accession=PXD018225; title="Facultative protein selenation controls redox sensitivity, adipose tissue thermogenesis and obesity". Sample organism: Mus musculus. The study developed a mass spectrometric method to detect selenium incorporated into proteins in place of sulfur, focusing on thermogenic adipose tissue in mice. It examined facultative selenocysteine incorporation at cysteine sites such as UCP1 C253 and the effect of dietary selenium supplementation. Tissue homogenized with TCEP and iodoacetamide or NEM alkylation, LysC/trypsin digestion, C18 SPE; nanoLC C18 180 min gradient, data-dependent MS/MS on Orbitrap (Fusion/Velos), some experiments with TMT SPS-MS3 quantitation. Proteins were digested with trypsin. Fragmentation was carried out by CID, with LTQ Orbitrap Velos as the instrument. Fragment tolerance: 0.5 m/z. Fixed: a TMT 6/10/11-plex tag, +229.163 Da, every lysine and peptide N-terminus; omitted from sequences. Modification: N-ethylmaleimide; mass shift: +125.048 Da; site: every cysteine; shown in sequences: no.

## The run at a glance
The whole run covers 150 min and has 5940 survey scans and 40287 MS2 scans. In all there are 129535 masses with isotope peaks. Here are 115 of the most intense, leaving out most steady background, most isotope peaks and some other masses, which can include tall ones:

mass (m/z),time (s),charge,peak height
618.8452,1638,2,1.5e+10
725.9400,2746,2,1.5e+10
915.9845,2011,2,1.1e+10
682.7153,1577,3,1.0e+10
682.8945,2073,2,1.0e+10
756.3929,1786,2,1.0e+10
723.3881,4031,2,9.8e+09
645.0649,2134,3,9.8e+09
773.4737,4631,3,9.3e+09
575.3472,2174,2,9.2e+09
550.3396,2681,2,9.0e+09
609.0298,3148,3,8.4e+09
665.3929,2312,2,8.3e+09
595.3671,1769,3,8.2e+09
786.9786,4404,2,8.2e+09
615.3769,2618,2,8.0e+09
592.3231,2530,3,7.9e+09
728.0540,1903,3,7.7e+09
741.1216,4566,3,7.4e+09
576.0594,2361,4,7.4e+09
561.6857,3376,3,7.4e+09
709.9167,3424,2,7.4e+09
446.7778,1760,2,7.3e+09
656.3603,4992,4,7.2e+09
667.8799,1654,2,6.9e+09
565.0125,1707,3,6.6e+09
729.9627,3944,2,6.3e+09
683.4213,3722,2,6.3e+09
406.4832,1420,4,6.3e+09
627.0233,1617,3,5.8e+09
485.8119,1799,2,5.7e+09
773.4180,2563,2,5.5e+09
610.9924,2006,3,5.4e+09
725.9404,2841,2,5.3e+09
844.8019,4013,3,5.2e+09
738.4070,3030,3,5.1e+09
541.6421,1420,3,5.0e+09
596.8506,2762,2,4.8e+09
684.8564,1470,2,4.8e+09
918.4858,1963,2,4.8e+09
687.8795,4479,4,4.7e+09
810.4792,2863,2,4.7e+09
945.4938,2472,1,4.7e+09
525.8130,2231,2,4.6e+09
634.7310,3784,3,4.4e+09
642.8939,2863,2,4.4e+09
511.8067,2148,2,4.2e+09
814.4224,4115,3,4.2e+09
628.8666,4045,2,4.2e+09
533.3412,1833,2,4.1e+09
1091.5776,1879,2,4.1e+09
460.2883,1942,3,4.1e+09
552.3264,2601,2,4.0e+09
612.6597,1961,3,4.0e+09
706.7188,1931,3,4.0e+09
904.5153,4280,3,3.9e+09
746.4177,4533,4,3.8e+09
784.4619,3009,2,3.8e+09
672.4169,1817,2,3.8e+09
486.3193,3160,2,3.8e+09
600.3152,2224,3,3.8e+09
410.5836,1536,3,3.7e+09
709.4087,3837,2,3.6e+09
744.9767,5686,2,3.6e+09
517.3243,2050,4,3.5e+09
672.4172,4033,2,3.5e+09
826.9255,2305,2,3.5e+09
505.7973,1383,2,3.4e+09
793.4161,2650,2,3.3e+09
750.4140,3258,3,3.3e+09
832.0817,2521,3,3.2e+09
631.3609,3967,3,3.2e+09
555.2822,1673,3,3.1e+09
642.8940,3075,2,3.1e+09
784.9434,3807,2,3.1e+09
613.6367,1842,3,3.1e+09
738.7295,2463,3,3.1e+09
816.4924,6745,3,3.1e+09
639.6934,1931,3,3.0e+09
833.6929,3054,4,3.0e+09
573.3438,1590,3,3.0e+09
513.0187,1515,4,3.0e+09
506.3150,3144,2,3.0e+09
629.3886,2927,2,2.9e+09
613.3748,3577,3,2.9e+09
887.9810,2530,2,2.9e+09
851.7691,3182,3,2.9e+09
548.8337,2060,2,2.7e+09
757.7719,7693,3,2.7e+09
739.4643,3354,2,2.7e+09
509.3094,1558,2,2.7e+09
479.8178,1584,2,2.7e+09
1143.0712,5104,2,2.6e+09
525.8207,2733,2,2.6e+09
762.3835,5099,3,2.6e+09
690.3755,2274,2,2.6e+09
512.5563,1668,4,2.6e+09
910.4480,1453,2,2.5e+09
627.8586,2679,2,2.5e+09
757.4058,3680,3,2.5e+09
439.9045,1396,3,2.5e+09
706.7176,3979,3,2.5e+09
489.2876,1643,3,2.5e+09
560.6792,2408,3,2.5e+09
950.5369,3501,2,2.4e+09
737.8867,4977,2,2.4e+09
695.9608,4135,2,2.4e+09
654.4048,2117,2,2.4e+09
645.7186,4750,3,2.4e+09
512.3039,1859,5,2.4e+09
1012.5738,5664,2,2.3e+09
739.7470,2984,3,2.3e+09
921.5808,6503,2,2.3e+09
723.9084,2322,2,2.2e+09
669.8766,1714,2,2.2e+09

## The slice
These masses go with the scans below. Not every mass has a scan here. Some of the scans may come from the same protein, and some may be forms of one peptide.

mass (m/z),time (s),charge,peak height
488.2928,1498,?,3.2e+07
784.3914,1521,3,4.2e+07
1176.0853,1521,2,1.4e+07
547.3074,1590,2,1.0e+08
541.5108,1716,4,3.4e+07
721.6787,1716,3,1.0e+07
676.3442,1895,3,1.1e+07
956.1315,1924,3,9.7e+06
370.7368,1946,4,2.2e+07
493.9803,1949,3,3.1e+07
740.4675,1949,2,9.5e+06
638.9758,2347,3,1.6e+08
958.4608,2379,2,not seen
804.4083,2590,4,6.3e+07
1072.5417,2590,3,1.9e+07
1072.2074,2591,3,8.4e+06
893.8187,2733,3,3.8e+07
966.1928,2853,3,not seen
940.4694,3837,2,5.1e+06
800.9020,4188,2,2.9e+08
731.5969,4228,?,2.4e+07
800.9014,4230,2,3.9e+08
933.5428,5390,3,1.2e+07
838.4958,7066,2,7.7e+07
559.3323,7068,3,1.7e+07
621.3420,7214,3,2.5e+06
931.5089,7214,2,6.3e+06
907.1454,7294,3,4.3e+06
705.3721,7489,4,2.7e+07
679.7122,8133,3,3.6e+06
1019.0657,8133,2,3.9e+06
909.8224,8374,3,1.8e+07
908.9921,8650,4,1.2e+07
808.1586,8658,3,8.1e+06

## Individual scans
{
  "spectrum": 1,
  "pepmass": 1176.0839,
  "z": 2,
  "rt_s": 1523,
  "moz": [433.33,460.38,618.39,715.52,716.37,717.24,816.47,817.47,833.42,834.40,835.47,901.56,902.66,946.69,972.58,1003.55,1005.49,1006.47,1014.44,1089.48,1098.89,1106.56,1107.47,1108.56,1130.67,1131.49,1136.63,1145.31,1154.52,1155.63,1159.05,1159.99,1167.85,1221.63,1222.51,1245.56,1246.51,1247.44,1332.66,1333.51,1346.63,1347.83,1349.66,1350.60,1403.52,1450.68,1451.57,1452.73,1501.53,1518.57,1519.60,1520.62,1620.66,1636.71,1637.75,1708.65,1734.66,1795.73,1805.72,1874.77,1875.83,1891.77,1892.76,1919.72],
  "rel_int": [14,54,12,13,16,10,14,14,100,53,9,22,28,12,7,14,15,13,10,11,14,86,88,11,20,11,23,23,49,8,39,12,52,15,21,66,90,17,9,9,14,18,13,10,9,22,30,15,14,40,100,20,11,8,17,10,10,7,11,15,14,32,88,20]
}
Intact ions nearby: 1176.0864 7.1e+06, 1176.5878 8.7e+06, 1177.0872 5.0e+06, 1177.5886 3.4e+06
Marked peaks: {"433.33": "y2 +GK", "618.39": "y4 +AN", "833.42": "y6 +TN", "1005.49": "y8 +GD", "1106.56": "y9 +T", "1221.63": "y10 +D", "1349.66": "y11 +Q", "1450.68": "y12 +T", "1636.71": "y13 +W", "1891.77": "y16 +PSA", "946.69": "y16^2", "460.38": "b2 +TE", "901.56": "b6", "1130.67": "b8 +TQ", "1245.56": "b9 +D", "1346.63": "b10 +T", "1403.52": "b11 +G", "1518.57": "b12 +D", "816.47": "y6-NH3", "1089.48": "y9-NH3", "1332.66": "y11-NH3", "1874.77": "y16-NH3", "1501.53": "b12-NH3", "715.52": "b5 or y5-NH3", "834.40": "y6 iso1", "1131.49": "b8 iso1", "1333.51": "y11-NH3 iso1", "1350.60": "y11 iso1", "1875.83": "y16-NH3 iso1"}
Sequences that fit:
* TEPSAWTQDTGDTNANGK [99%]
Source protein: Protein LYRIC (Mtdh, Q80WJ7)

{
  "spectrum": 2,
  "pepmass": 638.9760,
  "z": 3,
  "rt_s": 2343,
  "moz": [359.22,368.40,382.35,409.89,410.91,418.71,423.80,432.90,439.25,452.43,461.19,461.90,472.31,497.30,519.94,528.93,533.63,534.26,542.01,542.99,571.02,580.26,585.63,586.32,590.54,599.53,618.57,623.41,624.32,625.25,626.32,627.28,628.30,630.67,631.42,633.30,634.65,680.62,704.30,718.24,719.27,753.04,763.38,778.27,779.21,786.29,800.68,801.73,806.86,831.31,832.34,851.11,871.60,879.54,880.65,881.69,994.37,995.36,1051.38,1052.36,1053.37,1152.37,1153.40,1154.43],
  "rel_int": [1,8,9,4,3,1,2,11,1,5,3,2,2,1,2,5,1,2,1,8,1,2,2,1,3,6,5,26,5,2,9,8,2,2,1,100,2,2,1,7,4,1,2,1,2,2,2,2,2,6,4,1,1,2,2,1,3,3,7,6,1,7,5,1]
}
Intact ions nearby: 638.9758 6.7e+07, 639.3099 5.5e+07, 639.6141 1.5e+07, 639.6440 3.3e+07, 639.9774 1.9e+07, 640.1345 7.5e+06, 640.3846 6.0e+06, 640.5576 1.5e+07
Marked peaks: {"718.24": "y4", "831.31": "y5 +L", "994.37": "y6 +Y", "1051.38": "y7 +G", "1152.37": "y8 +T", "626.32": "b4", "763.38": "b5 +H", "382.35": "b5^2", "432.90": "b6^2 +T", "461.19": "b7^2 +G", "542.99": "b8^2 +Y", "599.53": "b9^2 +L", "633.30": "precursor-H2O^3", "719.27": "y4 iso1", "832.34": "y5 iso1", "1052.36": "y7 iso1", "1153.40": "y8 iso1"}
Sequences that fit:
* ELPGHTGYLSCCR [99%]
Source protein: Guanine nucleotide-binding protein G(I)/G(S)/G(T) subunit beta-2 (Gnb2, P62880) (or a close relative)

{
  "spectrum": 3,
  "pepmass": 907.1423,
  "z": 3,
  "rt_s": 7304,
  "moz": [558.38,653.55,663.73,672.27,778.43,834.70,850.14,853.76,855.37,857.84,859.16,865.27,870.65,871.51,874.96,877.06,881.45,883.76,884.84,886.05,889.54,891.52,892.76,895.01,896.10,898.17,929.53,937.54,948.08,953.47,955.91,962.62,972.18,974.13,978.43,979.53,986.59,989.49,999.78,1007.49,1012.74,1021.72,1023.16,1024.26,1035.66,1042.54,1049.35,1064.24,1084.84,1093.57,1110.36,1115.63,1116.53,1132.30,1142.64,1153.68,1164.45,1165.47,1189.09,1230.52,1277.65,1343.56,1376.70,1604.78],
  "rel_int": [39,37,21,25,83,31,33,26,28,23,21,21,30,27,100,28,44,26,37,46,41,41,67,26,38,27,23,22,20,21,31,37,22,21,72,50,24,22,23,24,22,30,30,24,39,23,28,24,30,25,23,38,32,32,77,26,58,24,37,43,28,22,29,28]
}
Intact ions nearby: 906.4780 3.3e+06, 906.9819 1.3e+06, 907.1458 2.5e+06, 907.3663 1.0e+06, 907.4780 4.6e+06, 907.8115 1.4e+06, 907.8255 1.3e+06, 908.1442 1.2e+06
Marked peaks: {"891.52": "y7", "1115.63": "y9 +HS", "558.38": "y9^2", "1230.52": "y10 +D", "1343.56": "y11 +I", "672.27": "y11^2", "1132.30": "y19^2", "1189.09": "y20^2 +N", "653.55": "b4", "881.45": "b5 +C", "1049.35": "b7 +PA", "1164.45": "b8 +D", "1277.65": "b9 +L", "1376.70": "b10 +V", "1604.78": "b12 +ID", "1035.66": "b16^2", "1142.64": "b18^2 +VD", "962.62": "b15-H2O^2", "778.43": "y6 or y13^2", "978.43": "y8 or b6", "1116.53": "y9 iso1", "1165.47": "b8 iso1"}
Sequences that fit:
* INPVCPADLVIDHSIQVDFNR [99%]
Source protein: Cytoplasmic aconitate hydratase (Aco1, P28271)

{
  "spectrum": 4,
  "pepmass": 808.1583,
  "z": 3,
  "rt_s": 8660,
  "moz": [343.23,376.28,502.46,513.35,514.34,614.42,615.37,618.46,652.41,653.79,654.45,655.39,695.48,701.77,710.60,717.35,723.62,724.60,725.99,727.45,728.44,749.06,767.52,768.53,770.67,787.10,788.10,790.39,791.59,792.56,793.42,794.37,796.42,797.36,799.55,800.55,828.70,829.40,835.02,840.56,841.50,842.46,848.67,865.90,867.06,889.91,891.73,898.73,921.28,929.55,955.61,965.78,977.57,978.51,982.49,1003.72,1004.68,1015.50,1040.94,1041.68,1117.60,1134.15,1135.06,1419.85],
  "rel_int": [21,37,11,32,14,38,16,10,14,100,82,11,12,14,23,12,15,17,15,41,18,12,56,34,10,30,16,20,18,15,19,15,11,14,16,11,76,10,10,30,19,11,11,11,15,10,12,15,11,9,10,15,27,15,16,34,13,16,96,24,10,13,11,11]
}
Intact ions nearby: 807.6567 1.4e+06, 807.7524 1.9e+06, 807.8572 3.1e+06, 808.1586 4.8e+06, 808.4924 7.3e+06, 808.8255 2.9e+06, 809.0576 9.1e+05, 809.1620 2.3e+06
Marked peaks: {"376.28": "y1 +K", "513.35": "y2 +H", "614.42": "y3 +T", "727.45": "y4 +L", "840.56": "y5 +I", "1003.72": "y6 +Y", "502.46": "y6^2", "723.62": "y11^2", "828.70": "y13^2 +PI", "1040.94": "y17^2", "343.23": "b1 +L", "652.41": "b4 +PVI", "767.52": "b5 +D", "977.57": "b7 +PI", "618.46": "b10^2 +SGN", "653.79": "b11^2 +A", "1419.85": "b12 +L", "710.60": "b12^2", "848.67": "b14^2 +YI", "955.61": "b16^2 +LT", "514.34": "y2 iso1", "615.37": "y3 iso1", "728.44": "y4 iso1", "768.53": "b5 iso1", "841.50": "y5 iso1", "978.51": "b7 iso1", "1004.68": "y6 iso1"}
Sequences that fit:
* LPVIDPISGNALYILTHK [99%]
Source protein: 5'-AMP-activated protein kinase subunit gamma-2 (Prkag2, Q91WG5)

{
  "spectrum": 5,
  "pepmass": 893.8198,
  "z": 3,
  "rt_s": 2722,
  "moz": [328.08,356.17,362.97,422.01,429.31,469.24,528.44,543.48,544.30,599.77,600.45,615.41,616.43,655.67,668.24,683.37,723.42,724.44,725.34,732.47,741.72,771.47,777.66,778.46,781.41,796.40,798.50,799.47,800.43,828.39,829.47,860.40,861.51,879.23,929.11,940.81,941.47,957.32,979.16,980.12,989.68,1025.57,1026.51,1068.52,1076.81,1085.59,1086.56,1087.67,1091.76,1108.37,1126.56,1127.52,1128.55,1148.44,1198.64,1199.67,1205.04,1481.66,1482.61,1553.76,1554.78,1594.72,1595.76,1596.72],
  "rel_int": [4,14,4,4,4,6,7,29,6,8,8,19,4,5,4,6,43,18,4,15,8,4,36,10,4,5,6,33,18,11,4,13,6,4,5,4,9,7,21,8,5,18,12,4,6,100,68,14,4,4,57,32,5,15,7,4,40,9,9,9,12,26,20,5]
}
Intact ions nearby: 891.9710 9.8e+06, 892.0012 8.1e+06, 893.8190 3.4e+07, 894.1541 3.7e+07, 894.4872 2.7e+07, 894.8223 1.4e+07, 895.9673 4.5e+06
Marked peaks: {"723.42": "y6", "860.40": "y7 +H", "1085.59": "y9 +PQ", "543.48": "y9^2", "1198.64": "y10 +I", "599.77": "y10^2", "1553.76": "y13 +PEE", "777.66": "y13^2", "828.39": "y14^2 +T", "941.47": "y16^2 +PE", "1076.81": "y19^2 +SPS", "429.31": "b2 +AQ", "528.44": "b3 +V", "615.41": "b4 +S", "799.47": "b6 +PS", "1025.57": "b8 +PE", "1126.56": "b9 +T", "1481.66": "b12 +PEE", "1594.72": "b13 +I", "979.16": "b16^2 +PQH", "1091.76": "b18^2 +PQ", "1148.44": "b19^2 +L", "1205.04": "b20^2 +L", "781.41": "b6-H2O", "732.47": "b12-H2O^2", "771.47": "a6", "616.43": "b4 iso1", "724.44": "y6 iso1", "800.43": "b6 iso1", "861.51": "y7 iso1", "1026.51": "b8 iso1", "1086.56": "y9 iso1", "1127.52": "b9 iso1", "1199.67": "y10 iso1", "1482.61": "b12 iso1", "1595.76": "b13 iso1"}
Sequences that fit:
* AQVSPSPETPEEIPQHPQLLPR [99%]
Source protein: Fibulin-2 (Fbln2, P37889)

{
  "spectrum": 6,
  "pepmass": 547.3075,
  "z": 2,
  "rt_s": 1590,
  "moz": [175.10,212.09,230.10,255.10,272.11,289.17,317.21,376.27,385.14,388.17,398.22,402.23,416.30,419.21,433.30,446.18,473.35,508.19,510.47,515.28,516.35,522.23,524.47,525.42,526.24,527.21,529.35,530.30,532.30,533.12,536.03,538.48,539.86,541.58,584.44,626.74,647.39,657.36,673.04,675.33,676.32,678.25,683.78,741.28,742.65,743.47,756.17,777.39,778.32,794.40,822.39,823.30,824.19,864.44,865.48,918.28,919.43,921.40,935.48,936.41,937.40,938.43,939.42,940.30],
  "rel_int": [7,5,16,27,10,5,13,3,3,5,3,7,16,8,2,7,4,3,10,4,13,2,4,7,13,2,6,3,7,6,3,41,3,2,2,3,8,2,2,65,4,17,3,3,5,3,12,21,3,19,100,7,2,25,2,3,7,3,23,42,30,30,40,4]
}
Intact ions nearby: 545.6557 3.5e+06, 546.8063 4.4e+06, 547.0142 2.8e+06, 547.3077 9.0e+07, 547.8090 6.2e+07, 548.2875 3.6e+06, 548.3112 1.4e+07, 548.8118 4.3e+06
Marked peaks: {"175.10": "y1 +R", "272.11": "y2 +P", "419.21": "y3 +F", "678.25": "y5 +QM", "777.39": "y6 +V", "317.21": "b1 +S", "416.30": "b2 +V", "675.33": "b4 +QM", "822.39": "b5 +F", "919.43": "b6 +P", "255.10": "y2-NH3", "402.23": "y3-NH3", "398.22": "b2-H2O", "526.24": "b3-H2O", "657.36": "b4-H2O", "289.17": "a1", "388.17": "a2", "516.35": "a3", "647.39": "a4", "794.40": "a5", "538.48": "precursor-H2O^2", "676.32": "b4 iso1", "778.32": "y6 iso1", "823.30": "b5 iso1"}
Sequences that fit:
* SVQMFPR [95%]
Source protein: Beta-hexosaminidase subunit beta (Hexb, P20060)

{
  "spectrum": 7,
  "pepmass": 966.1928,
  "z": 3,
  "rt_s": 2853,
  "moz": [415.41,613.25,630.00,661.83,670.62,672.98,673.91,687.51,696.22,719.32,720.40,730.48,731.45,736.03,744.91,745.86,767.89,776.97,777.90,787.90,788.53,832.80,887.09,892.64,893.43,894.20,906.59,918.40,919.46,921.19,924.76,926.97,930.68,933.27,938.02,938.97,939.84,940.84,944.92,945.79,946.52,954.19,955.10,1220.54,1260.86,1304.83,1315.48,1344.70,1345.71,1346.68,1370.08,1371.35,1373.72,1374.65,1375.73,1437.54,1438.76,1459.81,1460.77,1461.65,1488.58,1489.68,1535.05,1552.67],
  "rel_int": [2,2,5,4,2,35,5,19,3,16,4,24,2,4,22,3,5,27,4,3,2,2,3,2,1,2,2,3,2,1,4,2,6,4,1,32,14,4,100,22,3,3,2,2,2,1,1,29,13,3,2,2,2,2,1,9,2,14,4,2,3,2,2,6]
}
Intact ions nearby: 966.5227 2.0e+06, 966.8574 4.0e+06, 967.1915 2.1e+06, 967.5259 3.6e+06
Marked peaks: {"930.68": "y8", "1344.70": "y10 +GK", "672.98": "y10^2", "1459.81": "y11 +N[Deamidated]", "730.48": "y11^2", "787.90": "y12^2 +D", "661.83": "b10^2", "1437.54": "b11 +D", "719.32": "b11^2", "1552.67": "b12 +N[Deamidated]", "776.97": "b12^2", "767.89": "b12-H2O^2", "1345.71": "y10 iso1", "1460.77": "y11 iso1"}
Sequences that fit:
* M[Oxidation]NLGVGAYRDDN[Deamidated]GKPYVLPSVR [75%]
Source protein: Aspartate aminotransferase, mitochondrial (Got2, P05202), if the peptide is right

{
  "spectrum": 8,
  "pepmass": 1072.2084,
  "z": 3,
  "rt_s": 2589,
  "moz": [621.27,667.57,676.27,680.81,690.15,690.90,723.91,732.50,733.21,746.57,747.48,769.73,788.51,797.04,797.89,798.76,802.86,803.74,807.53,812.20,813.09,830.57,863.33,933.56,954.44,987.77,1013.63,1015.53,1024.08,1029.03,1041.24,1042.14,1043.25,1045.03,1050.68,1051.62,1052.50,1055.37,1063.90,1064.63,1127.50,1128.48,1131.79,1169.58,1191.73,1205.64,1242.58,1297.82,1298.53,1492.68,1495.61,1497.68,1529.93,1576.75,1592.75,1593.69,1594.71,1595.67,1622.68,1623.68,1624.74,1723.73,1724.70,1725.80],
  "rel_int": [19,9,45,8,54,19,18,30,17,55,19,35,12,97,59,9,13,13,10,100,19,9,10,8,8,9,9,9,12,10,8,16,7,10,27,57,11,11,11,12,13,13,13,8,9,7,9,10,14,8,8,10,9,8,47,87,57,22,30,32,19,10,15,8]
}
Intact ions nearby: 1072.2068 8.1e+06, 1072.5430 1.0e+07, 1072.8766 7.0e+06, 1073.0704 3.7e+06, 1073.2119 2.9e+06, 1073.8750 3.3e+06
Marked peaks: {"621.27": "y4", "807.53": "y6 +GE", "954.44": "y7 +F", "1169.58": "y9 +SQ", "1495.61": "y12 +PTQ", "1592.75": "y13 +P", "797.04": "y13^2", "1723.73": "y14 +M", "987.77": "y16^2 +HI", "933.56": "b6", "1127.50": "b8 +GH", "690.15": "b11^2 +GGH", "746.57": "b12^2 +I", "1622.68": "b13 +M", "812.20": "b13^2", "733.21": "y5-NH3", "680.81": "b11-H2O^2", "802.86": "b13-H2O^2", "1297.82": "b22^2 or y10", "1623.68": "b13 iso1"}
Sequences that fit:
* SNQLFNGHGGHIMPPTQSQFGEMGGK [99%]
Source protein: Eukaryotic translation initiation factor 4 gamma 2 (Eif4g2, Q62448)

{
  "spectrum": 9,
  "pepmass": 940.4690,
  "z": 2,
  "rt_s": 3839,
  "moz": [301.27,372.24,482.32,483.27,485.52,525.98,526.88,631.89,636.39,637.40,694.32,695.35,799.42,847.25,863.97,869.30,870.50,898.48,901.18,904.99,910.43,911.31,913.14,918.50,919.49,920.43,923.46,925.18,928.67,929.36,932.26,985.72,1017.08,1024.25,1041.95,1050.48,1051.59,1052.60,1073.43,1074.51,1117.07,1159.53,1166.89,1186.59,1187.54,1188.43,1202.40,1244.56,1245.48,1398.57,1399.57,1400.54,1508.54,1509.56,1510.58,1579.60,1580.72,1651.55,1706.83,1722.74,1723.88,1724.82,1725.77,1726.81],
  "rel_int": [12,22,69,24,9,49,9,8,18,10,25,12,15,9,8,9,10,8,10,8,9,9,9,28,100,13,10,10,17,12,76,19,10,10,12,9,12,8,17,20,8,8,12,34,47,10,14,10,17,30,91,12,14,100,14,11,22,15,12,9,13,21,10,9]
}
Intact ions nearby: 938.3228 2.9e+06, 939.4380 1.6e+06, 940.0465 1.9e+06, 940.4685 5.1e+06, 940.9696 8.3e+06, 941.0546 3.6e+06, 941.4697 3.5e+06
Marked peaks: {"482.32": "y4", "694.32": "y6 +PD", "1508.54": "y12", "1579.60": "y13 +A", "301.27": "b1 +A", "372.24": "b2 +A", "1073.43": "b7", "1186.59": "b8 +I", "1398.57": "b10 +PD", "918.50": "y8-NH3", "932.26": "precursor-NH3^2", "483.27": "y4 iso1", "695.35": "y6 iso1"}
Sequences that fit:
* AAPCTFQIPDGSYR [90%]
Source protein: Synaptopodin (Synpo, Q8CC35)

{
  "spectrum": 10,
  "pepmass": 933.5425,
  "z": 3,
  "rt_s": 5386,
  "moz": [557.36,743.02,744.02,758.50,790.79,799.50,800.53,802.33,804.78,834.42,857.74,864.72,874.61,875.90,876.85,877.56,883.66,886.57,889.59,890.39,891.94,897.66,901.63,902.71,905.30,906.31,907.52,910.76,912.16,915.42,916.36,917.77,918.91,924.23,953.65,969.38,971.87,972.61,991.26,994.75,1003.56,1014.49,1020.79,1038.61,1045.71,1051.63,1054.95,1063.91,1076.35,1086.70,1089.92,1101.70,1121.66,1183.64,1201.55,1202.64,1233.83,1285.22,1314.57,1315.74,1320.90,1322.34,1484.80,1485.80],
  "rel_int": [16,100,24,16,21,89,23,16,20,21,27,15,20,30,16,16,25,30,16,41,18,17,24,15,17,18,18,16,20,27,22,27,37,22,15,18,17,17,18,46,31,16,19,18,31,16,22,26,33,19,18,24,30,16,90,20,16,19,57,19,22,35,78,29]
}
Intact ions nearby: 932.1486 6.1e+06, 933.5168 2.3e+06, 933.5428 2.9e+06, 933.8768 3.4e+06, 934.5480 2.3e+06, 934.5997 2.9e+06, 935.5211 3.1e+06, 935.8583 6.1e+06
Marked peaks: {"1045.71": "y7", "1484.80": "y11", "743.02": "y11^2", "799.50": "y12^2 +I", "1121.66": "y18^2", "557.36": "b3 +TIL", "758.50": "b5 +SN", "886.57": "b6 +Q", "1086.70": "b8 +TV", "1201.55": "b9 +D", "1314.57": "b10 +I", "877.56": "b14^2", "1183.64": "b9-H2O", "1202.64": "b9 iso1", "1315.74": "b10 iso1", "1485.80": "y11 iso1"}
Sequences that fit:
* TILSNQTVDIPENVEITLKGR [90%]
Source protein: Large ribosomal subunit protein uL6 (Rpl9, P51410)

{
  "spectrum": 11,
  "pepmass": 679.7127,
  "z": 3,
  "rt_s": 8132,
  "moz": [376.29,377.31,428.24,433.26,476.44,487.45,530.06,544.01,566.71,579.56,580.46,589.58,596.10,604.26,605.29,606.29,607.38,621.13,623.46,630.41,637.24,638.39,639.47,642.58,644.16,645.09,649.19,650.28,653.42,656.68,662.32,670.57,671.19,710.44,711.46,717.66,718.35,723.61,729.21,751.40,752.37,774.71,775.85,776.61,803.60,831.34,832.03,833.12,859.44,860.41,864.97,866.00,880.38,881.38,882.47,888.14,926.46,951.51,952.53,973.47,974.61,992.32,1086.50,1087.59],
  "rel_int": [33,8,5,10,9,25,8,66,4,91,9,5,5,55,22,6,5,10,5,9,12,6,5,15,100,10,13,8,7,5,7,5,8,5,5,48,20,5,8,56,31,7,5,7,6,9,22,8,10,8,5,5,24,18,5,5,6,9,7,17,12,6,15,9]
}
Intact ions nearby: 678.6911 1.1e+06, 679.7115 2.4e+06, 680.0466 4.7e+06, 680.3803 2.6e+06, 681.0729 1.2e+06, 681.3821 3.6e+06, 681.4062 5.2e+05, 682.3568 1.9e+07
Marked peaks: {"376.29": "y1 +K", "604.26": "y2 +C", "880.38": "y4 +EF", "951.51": "y5 +A", "476.44": "y5^2", "649.19": "b3 +E[Methyl]YL", "859.44": "b5 +PI", "973.47": "b7 +GG", "487.45": "b7^2", "1086.50": "b8 +L", "544.01": "b8^2", "579.56": "b9^2 +A", "644.16": "b10^2 +E", "717.66": "b11^2 +F", "831.34": "b12^2 +C", "637.24": "y9-H2O^2", "718.35": "a4", "751.40": "y3 or y11^2", "377.31": "y1 iso1", "605.29": "y2 iso1", "952.53": "y5 iso1", "974.61": "b7 iso1", "1087.59": "b8 iso1"}
Sequences that fit:
* E[Methyl]YLPIGGLAEFCK [85%]
Source protein: Aspartate aminotransferase, mitochondrial (Got2, P05202)

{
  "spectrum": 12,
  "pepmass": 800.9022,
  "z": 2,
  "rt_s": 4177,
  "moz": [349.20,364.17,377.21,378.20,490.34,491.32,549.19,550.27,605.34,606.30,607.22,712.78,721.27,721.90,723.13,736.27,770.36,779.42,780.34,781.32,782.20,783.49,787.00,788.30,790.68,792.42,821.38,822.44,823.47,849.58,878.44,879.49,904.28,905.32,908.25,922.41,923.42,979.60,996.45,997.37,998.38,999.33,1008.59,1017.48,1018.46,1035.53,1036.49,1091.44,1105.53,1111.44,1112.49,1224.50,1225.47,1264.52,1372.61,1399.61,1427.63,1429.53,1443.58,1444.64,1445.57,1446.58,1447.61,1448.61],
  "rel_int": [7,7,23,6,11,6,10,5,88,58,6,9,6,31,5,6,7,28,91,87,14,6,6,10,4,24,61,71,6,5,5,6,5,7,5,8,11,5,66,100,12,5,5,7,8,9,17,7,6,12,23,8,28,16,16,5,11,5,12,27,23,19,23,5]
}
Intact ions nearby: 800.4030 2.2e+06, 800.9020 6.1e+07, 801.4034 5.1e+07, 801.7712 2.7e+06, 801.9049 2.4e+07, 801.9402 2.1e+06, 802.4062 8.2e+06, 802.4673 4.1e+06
Marked peaks: {"780.34": "y5", "996.45": "y7 +TD", "1111.44": "y8 +D", "1224.50": "y9 +L", "377.21": "b1 +F", "490.34": "b2 +L", "605.34": "b3 +D", "821.38": "b5 +TD", "922.41": "b6 +T", "1035.53": "b7 +I", "549.19": "y3-NH3", "878.44": "y6-NH3", "1017.48": "b7-H2O", "1018.46": "b7-NH3", "349.20": "a1", "378.20": "b1 iso1", "550.27": "y3-NH3 iso1"}
Sequences that fit:
* FLDTDTICYR [99%]
Source protein: ATP synthase mitochondrial F1 complex assembly factor 2 (Atpaf2, Q91YY4)

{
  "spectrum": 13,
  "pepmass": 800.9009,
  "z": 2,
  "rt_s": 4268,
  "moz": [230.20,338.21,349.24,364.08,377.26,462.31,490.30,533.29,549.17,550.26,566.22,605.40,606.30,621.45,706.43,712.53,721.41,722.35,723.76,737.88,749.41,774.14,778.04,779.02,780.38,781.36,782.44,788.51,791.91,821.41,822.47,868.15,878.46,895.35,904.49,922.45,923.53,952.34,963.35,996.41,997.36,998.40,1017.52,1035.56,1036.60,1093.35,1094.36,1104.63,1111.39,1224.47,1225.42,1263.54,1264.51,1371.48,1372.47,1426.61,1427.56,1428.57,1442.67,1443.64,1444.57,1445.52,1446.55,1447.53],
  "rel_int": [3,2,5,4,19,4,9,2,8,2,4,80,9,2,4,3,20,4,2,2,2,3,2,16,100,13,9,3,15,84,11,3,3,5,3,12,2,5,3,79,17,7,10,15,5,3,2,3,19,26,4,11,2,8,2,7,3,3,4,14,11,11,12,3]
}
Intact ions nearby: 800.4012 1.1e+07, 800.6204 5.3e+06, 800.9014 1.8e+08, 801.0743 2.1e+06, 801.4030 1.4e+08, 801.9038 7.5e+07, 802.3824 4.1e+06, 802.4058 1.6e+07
The same precursor as scan 12, but 2 min later. The peaks in common include that scan's b3, b5, b6, b7, y5, y7, y8 and y9.
Marked peaks: {"338.21": "y2 +YR", "566.22": "y3 +C", "780.38": "y5 +TI", "895.35": "y6 +D", "996.41": "y7 +T", "1111.39": "y8 +D", "1224.47": "y9 +L", "377.26": "b1 +F", "490.30": "b2 +L", "605.40": "b3 +D", "706.43": "b4 +T", "821.41": "b5 +D", "922.45": "b6 +T", "1035.56": "b7 +I", "1263.54": "b8 +C", "1426.61": "b9 +Y", "549.17": "y3-NH3", "1093.35": "y8-H2O", "904.49": "b6-H2O", "1017.52": "b7-H2O", "349.24": "a1", "462.31": "a2", "791.91": "precursor-H2O^2", "550.26": "y3-NH3 iso1", "606.30": "b3 iso1", "781.36": "y5 iso1", "822.47": "b5 iso1", "923.53": "b6 iso1", "997.36": "y7 iso1", "1036.60": "b7 iso1", "1225.42": "y9 iso1", "1264.51": "b8 iso1", "1427.56": "b9 iso1"}
Sequences that fit:
* FLDTDTICYR [99%]
Source protein: ATP synthase mitochondrial F1 complex assembly factor 2 (Atpaf2, Q91YY4)

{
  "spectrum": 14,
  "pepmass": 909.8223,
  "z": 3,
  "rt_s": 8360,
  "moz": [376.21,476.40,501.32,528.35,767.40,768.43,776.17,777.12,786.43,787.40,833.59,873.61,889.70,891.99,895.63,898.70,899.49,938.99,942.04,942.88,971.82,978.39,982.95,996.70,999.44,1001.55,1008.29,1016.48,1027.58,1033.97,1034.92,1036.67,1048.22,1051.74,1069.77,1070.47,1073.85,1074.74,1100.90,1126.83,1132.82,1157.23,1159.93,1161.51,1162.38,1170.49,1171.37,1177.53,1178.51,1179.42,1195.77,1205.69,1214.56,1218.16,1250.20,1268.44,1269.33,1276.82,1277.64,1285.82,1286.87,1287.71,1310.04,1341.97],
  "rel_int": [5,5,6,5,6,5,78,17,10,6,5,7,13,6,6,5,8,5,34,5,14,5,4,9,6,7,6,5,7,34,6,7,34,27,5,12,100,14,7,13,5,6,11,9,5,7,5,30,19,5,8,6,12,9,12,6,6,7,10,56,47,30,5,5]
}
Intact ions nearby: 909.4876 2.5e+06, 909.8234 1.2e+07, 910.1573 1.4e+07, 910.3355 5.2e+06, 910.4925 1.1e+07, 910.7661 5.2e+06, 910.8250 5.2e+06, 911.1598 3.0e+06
Marked peaks: {"476.40": "y4", "776.17": "y10^2", "833.59": "y11^2 +D", "971.82": "y13^2 +LY", "1157.23": "y16^2 +LEE", "1214.56": "y17^2 +N", "528.35": "b3 +ANL", "786.43": "b5 +EE", "899.49": "b6 +L", "1177.53": "b8 +YD", "996.70": "b12^2", "1070.47": "b13^2 +F", "1126.83": "b14^2 +L", "1277.64": "b17^2 +SIT", "1161.51": "b15-H2O^2 or b15-NH3^2", "787.40": "b5 iso1", "1178.51": "b8 iso1"}
Sequences that fit:
* ANLEELYDKTCQFLSITR [99%]
Source protein: Required for meiotic nuclear division protein 1 homolog (Rmnd1, Q8CI78)

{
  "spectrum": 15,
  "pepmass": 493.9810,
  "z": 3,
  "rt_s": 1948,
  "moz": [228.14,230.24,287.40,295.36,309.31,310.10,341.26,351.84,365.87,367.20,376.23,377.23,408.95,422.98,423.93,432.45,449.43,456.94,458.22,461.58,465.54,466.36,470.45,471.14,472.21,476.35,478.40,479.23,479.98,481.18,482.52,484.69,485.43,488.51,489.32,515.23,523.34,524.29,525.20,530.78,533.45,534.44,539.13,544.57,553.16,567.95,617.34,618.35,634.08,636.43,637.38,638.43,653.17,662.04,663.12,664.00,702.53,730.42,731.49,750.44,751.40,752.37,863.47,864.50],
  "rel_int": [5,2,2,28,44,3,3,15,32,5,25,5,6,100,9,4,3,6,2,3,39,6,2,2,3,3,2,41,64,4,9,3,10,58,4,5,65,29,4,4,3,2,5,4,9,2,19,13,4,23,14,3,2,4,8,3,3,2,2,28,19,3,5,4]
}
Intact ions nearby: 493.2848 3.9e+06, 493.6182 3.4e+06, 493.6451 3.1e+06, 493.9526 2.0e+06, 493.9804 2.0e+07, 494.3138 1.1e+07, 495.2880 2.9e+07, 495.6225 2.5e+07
Marked peaks: {"376.23": "y1 +K", "523.34": "y2 +F", "636.43": "y3 +I", "750.44": "y4 +N", "863.47": "y5 +L", "432.45": "y5^2", "367.20": "b1 +H", "617.34": "b3 +LH", "309.31": "b3^2", "730.42": "b4 +L", "365.87": "b4^2", "422.98": "b5^2 +N", "479.23": "b6^2 +I", "553.16": "b7^2 +F", "377.23": "y1 iso1", "524.29": "y2 iso1"}
Sequences that fit:
* HLHLNIFK [99%]
Source protein: Cholinephosphotransferase 1 (Chpt1, Q8C025)

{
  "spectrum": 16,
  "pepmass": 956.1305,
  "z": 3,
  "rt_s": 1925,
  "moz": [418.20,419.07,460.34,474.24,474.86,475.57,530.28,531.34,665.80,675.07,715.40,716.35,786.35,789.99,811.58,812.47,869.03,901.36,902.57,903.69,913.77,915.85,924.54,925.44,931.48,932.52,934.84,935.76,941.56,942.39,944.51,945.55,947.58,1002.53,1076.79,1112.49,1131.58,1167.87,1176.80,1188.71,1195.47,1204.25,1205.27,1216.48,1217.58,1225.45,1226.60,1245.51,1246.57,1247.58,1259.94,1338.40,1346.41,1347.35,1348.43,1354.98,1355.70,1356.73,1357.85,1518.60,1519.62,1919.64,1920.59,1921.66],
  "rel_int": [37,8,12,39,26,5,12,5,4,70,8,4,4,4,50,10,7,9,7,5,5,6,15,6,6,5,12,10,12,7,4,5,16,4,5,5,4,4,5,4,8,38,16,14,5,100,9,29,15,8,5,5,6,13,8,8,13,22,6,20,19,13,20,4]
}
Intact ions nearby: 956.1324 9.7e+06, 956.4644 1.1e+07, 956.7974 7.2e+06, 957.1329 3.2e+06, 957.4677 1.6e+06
Against scan 1, this peptide measures about 515.22 Da heavier. Recurring here: that scan's b2, b6, b9 and b12. Shifted by that mass, divided by the ion's charge: scan 1's y16^2 to 1204.25 (y20^2 here).
Marked peaks: {"418.20": "y3 +WGR", "947.58": "y6 +GKD", "474.24": "y6^2", "675.07": "y10^2", "811.58": "y13^2 +TGD", "869.03": "y14^2 +D", "1076.79": "y17^2 +WTQ", "1204.25": "y20^2 +PSA", "460.34": "b2 +TE", "715.40": "b5 +PSA", "901.36": "b6 +W", "1002.53": "b7 +T", "1245.51": "b9 +QD", "1518.60": "b12 +TGD", "1919.64": "b16", "1167.87": "b18^2 +GK", "1225.45": "b19^2 +D", "1216.48": "b19-NH3^2 or b19-H2O^2", "419.07": "y3 iso1", "716.35": "b5 iso1", "1246.57": "b9 iso1", "1519.62": "b12 iso1"}
Sequences that fit:
* TEPSAWTQDTGDTNAN[Deamidated]GKDWGR [95%]
Source protein: Protein LYRIC (Mtdh, Q80WJ7)

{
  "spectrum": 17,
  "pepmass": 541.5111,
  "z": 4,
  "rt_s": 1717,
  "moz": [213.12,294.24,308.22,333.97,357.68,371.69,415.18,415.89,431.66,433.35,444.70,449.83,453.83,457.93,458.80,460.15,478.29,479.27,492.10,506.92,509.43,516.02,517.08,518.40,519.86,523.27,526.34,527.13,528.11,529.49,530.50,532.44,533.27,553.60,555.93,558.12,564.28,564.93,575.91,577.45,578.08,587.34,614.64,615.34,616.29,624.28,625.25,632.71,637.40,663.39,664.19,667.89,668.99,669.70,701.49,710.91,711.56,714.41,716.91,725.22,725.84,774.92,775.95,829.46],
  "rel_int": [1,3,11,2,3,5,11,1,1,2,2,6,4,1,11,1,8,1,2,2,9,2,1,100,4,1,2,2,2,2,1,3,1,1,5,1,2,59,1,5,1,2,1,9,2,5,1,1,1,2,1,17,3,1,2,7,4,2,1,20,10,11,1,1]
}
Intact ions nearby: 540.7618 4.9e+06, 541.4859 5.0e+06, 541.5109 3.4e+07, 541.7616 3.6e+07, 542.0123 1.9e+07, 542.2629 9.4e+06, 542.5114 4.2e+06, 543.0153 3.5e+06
Marked peaks: {"492.10": "y3 +WMR", "453.83": "y6^2 +REE", "518.40": "y7^2 +E", "624.28": "y9^2 +PD", "667.89": "y10^2 +S", "725.22": "y11^2 +D", "774.92": "y12^2 +V", "478.29": "b2 +TF", "615.34": "b3 +H", "308.22": "b3^2", "714.41": "b4 +V", "357.68": "b4^2", "415.18": "b5^2 +D", "458.80": "b6^2 +S", "564.93": "b8^2 +PD", "479.27": "b2 iso1", "616.29": "b3 iso1"}
Sequences that fit:
* TFHVDSPDEREEWMR [99%]
Source protein: RAC-beta serine/threonine-protein kinase (Akt2, Q60823)

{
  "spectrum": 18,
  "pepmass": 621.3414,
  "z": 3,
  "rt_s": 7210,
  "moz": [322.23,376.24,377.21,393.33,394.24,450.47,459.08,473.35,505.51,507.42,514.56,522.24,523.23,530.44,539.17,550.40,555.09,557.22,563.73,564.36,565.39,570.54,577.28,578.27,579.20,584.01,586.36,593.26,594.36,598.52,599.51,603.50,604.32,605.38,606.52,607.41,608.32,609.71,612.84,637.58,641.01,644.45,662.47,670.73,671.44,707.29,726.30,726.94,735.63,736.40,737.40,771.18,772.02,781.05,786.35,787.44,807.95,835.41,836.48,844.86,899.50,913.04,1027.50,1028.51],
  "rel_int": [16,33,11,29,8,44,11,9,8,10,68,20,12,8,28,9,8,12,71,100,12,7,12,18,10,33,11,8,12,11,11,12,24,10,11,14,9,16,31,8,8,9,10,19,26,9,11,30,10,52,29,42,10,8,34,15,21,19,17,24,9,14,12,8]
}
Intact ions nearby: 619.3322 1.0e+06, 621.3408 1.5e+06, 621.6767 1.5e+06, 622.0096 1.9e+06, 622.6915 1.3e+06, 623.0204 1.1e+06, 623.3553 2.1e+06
Marked peaks: {"322.23": "y2 +FR", "393.33": "y3 +A", "522.24": "y4 +E", "736.40": "y6 +LT", "835.41": "y7 +V", "557.22": "b2 +VC", "786.35": "b4 +TQ", "899.50": "b5 +L", "450.47": "b5^2", "1027.50": "b6 +Q", "514.56": "b6^2", "563.73": "b7^2 +V", "735.63": "b10^2 +LTE", "771.18": "b11^2 +A", "376.24": "y3-NH3", "505.51": "b6-H2O^2", "377.21": "y3-NH3 iso1", "394.24": "y3 iso1", "737.40": "y6 iso1", "787.44": "b4 iso1", "1028.51": "b6 iso1"}
Sequences that fit:
* VCTQLQVLTEAFR [99%]
Source protein: Peflin (Pef1, Q8BFY6)

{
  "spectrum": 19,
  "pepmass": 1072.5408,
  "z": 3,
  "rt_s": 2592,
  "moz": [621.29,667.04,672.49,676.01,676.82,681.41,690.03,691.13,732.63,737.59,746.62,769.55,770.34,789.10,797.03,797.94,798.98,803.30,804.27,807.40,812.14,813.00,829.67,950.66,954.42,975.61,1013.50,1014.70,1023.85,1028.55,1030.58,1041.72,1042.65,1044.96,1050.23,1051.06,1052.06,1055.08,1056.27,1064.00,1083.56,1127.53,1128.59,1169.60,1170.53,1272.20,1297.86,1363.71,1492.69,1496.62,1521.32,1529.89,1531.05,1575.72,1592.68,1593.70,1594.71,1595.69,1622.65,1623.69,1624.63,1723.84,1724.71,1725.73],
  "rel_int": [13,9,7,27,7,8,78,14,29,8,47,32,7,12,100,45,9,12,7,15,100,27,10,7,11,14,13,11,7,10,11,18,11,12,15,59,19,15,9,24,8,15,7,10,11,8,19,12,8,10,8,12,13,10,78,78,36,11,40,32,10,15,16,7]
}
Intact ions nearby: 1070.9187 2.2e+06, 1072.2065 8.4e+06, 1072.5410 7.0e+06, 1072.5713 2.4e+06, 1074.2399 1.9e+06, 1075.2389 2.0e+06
Marked peaks: {"621.29": "y4", "807.40": "y6 +GE", "954.42": "y7 +F", "1169.60": "y9 +SQ", "1592.68": "y13", "797.03": "y13^2", "1723.84": "y14 +M", "1044.96": "y18^2", "1272.20": "y22^2", "672.49": "b4", "1127.53": "b8", "690.03": "b11^2 +GGH", "746.62": "b12^2 +I", "1622.65": "b13 +M", "812.14": "b13^2", "1023.85": "b17^2", "1297.86": "b22^2", "1575.72": "y13-NH3", "950.66": "b16-H2O^2", "1128.59": "b8 iso1", "1593.70": "y13 iso1", "1623.69": "b13 iso1", "1724.71": "y14 iso1"}
Sequences that fit:
* SNQLFNGHGGHIMPPTQSQFGEMGGK via the M+1 peak [50%]
* SDQLFNGHGGHIMPPTQSQFGEMGGK [40%]
Source protein: Eukaryotic translation initiation factor 4 gamma 2 (Eif4g2, Q62448), if the peptide is right

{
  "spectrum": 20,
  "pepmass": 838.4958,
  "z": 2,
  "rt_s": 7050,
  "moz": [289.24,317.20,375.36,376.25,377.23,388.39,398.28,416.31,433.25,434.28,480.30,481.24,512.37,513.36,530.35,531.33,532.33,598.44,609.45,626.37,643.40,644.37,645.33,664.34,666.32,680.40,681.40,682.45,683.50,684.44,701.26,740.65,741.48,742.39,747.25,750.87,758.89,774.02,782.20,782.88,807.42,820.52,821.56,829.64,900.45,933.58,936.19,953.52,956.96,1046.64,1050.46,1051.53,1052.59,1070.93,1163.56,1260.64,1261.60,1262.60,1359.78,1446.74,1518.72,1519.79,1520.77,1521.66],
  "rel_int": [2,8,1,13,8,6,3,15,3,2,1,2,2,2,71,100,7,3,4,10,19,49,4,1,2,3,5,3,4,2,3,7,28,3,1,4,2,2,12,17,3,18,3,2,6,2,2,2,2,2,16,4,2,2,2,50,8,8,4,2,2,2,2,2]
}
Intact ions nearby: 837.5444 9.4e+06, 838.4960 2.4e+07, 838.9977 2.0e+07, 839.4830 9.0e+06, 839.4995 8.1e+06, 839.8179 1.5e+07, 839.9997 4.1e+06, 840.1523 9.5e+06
Marked peaks: {"1050.46": "y8", "1260.64": "y10 +PL", "1359.78": "y11 +V", "680.40": "y11^2", "317.20": "b1 +S", "416.31": "b2 +V", "513.36": "b3 +P", "626.37": "b4 +L", "820.52": "b6 +PP", "933.58": "b7 +L", "1046.64": "b8 +I", "398.28": "b2-H2O", "289.24": "a1", "388.39": "a2", "598.44": "a4", "821.56": "b6 iso1", "1051.53": "y8 iso1", "1261.60": "y10 iso1"}
Sequences that fit:
* SVPLPPLILNCR [99%]
Source protein: Microfibril-associated glycoprotein 3 (Mfap3, Q922T2)

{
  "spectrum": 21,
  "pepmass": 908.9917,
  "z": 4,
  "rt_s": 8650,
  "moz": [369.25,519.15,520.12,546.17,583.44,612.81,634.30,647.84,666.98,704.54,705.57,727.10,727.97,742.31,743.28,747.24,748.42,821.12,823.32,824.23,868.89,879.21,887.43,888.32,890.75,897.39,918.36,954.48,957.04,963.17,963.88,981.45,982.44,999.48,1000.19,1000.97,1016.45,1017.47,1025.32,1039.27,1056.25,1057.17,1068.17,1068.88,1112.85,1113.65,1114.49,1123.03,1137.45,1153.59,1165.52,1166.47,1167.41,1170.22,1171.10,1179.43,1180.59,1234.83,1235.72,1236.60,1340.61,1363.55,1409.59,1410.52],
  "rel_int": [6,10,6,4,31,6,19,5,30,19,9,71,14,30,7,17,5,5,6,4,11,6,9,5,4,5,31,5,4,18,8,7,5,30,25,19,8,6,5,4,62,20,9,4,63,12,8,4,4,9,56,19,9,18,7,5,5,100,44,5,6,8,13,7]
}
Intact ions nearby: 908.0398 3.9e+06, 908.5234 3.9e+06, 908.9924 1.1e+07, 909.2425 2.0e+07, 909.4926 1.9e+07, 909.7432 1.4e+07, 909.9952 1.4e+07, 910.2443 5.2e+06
Marked peaks: {"519.15": "y4", "634.30": "y5 +D", "747.24": "y6 +L", "981.45": "y8 +AY", "1165.52": "y10 +PS", "583.44": "y10^2", "647.84": "y11^2 +E", "1409.59": "y12 +D", "727.10": "b9^2", "868.89": "b12^2 +PAD", "918.36": "b13^2 +V", "999.48": "b14^2 +Y", "1056.25": "b15^2 +L", "1112.85": "b16^2 +I", "1170.22": "b17^2 +D", "1234.83": "b18^2 +E", "748.42": "y6 iso1", "982.44": "y8 iso1", "1166.47": "y10 iso1", "1410.52": "y12 iso1"}
Sequences that fit:
* VALALCLGKPADVYLIDEPSAYLDSEQR [99%]
Source protein: ATP-binding cassette sub-family E member 1 (Abce1, P61222)

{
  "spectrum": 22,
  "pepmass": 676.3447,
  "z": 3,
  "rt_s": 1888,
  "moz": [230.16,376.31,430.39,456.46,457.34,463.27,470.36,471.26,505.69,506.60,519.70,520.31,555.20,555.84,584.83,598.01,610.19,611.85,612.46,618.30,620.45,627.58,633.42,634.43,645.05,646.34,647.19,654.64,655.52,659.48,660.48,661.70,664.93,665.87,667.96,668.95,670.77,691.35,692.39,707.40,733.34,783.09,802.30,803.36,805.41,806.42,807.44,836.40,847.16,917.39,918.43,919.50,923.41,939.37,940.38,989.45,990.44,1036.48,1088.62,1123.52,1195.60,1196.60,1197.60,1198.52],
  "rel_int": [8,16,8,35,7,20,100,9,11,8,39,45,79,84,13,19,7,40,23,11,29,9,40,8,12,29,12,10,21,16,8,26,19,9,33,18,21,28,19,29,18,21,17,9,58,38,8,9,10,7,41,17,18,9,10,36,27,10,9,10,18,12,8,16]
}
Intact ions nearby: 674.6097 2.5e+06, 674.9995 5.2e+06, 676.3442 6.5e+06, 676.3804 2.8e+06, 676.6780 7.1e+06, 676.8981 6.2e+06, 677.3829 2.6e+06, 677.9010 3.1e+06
Marked peaks: {"376.31": "y1 +K", "463.27": "y2 +S", "691.35": "y3 +C", "805.41": "y4 +N", "918.43": "y5 +I", "989.45": "y6 +A", "1088.62": "y7 +V", "802.30": "b5", "939.37": "b6 +H", "470.36": "b6^2", "519.70": "b7^2 +V", "555.20": "b8^2 +A", "611.85": "b9^2 +I", "783.09": "b11^2 +NC", "430.39": "a1", "803.36": "b5 iso1", "806.42": "y4 iso1", "919.50": "y5 iso1", "990.44": "y6 iso1"}
Sequences that fit:
* CGETGHVAINCSK [99%]
Source protein: CCHC-type zinc finger nucleic acid binding protein (Cnbp, P53996)

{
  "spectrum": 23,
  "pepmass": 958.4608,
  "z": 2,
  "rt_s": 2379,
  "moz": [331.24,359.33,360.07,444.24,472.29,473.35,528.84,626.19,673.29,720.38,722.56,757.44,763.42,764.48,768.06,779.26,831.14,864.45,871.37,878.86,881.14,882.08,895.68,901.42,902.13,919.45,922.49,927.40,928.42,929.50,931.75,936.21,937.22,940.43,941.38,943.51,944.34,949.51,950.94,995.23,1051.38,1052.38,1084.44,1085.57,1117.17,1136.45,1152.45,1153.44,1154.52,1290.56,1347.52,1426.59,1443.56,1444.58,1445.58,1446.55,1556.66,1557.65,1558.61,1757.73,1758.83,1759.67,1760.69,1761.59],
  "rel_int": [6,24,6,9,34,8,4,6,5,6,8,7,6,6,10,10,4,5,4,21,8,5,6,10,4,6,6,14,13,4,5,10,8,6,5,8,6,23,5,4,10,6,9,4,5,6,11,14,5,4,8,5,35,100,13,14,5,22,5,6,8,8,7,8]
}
Marked peaks: {"1051.38": "y7", "1152.45": "y8 +T", "1443.56": "y11 +PGH", "722.56": "y11^2", "1556.66": "y12 +L", "779.26": "y12^2", "359.33": "b1 +E", "472.29": "b2 +L", "626.19": "b4 +PG", "763.42": "b5 +H", "864.45": "b6 +T", "1084.44": "b8 +GY", "1426.59": "y11-NH3", "331.24": "a1", "444.24": "a2", "473.35": "b2 iso1", "1052.38": "y7 iso1", "1085.57": "b8 iso1"}
Sequences that fit:
* ELPGHTGYLSCCR via the M+1 peak [99%]
Source protein: Guanine nucleotide-binding protein G(I)/G(S)/G(T) subunit beta-2 (Gnb2, P62880) (or a close relative)

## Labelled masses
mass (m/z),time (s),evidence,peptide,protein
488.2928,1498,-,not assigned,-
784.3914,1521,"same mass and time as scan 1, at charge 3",TEPSAWTQDTGDTNANGK,Mtdh
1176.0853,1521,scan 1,TEPSAWTQDTGDTNANGK,Mtdh
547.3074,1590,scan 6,SVQMFPR,Hexb
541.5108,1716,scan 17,TFHVDSPDEREEWMR,Akt2
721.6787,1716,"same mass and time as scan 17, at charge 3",TFHVDSPDEREEWMR,Akt2
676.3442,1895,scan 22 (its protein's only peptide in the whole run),CGETGHVAINCSK,Cnbp (rests on one peptide)
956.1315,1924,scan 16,TEPSAWTQDTGDTNAN[Deamidated]GKDWGR,Mtdh
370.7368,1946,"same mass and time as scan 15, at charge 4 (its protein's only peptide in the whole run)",HLHLNIFK,Chpt1 (rests on one peptide)
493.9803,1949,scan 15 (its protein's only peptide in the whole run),HLHLNIFK,Chpt1 (rests on one peptide)
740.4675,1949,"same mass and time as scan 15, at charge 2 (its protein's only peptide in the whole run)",HLHLNIFK,Chpt1 (rests on one peptide)
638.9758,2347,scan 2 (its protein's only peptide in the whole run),ELPGHTGYLSCCR,Gnb2 (or a close relative) (rests on one peptide)
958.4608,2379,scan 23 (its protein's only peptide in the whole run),ELPGHTGYLSCCR via the M+1 peak,Gnb2 (or a close relative) (rests on one peptide)
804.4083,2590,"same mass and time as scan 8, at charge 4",SNQLFNGHGGHIMPPTQSQFGEMGGK,Eif4g2
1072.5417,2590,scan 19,SNQLFNGHGGHIMPPTQSQFGEMGGK via the M+1 peak (uncertain),"Eif4g2, if the peptide is right"
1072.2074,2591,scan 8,SNQLFNGHGGHIMPPTQSQFGEMGGK,Eif4g2
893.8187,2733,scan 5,AQVSPSPETPEEIPQHPQLLPR,Fbln2
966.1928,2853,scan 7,M[Oxidation]NLGVGAYRDDN[Deamidated]GKPYVLPSVR (uncertain),"Got2, if the peptide is right"
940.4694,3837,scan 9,AAPCTFQIPDGSYR,Synpo
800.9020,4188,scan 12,FLDTDTICYR,Atpaf2
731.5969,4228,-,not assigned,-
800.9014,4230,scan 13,FLDTDTICYR,Atpaf2
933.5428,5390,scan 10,TILSNQTVDIPENVEITLKGR,Rpl9
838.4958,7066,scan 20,SVPLPPLILNCR,Mfap3
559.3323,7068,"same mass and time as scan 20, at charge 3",SVPLPPLILNCR,Mfap3
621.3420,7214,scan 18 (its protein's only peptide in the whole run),VCTQLQVLTEAFR,Pef1 (rests on one peptide)
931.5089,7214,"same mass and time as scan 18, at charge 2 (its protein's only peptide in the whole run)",VCTQLQVLTEAFR,Pef1 (rests on one peptide)
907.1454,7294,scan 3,INPVCPADLVIDHSIQVDFNR,Aco1
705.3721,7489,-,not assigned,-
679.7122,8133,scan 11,E[Methyl]YLPIGGLAEFCK,Got2
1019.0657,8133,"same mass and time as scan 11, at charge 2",E[Methyl]YLPIGGLAEFCK,Got2
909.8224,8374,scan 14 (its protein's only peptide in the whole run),ANLEELYDKTCQFLSITR,Rmnd1 (rests on one peptide)
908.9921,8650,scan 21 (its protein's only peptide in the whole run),VALALCLGKPADVYLIDEPSAYLDSEQR,Abce1 (rests on one peptide)
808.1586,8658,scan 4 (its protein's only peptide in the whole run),LPVIDPISGNALYILTHK,Prkag2 (rests on one peptide)

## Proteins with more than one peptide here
- Scans 1 and 16: 2 peptides of Protein LYRIC (Mtdh, Q80WJ7). These scans cover residues 314-335 of its 579 residues.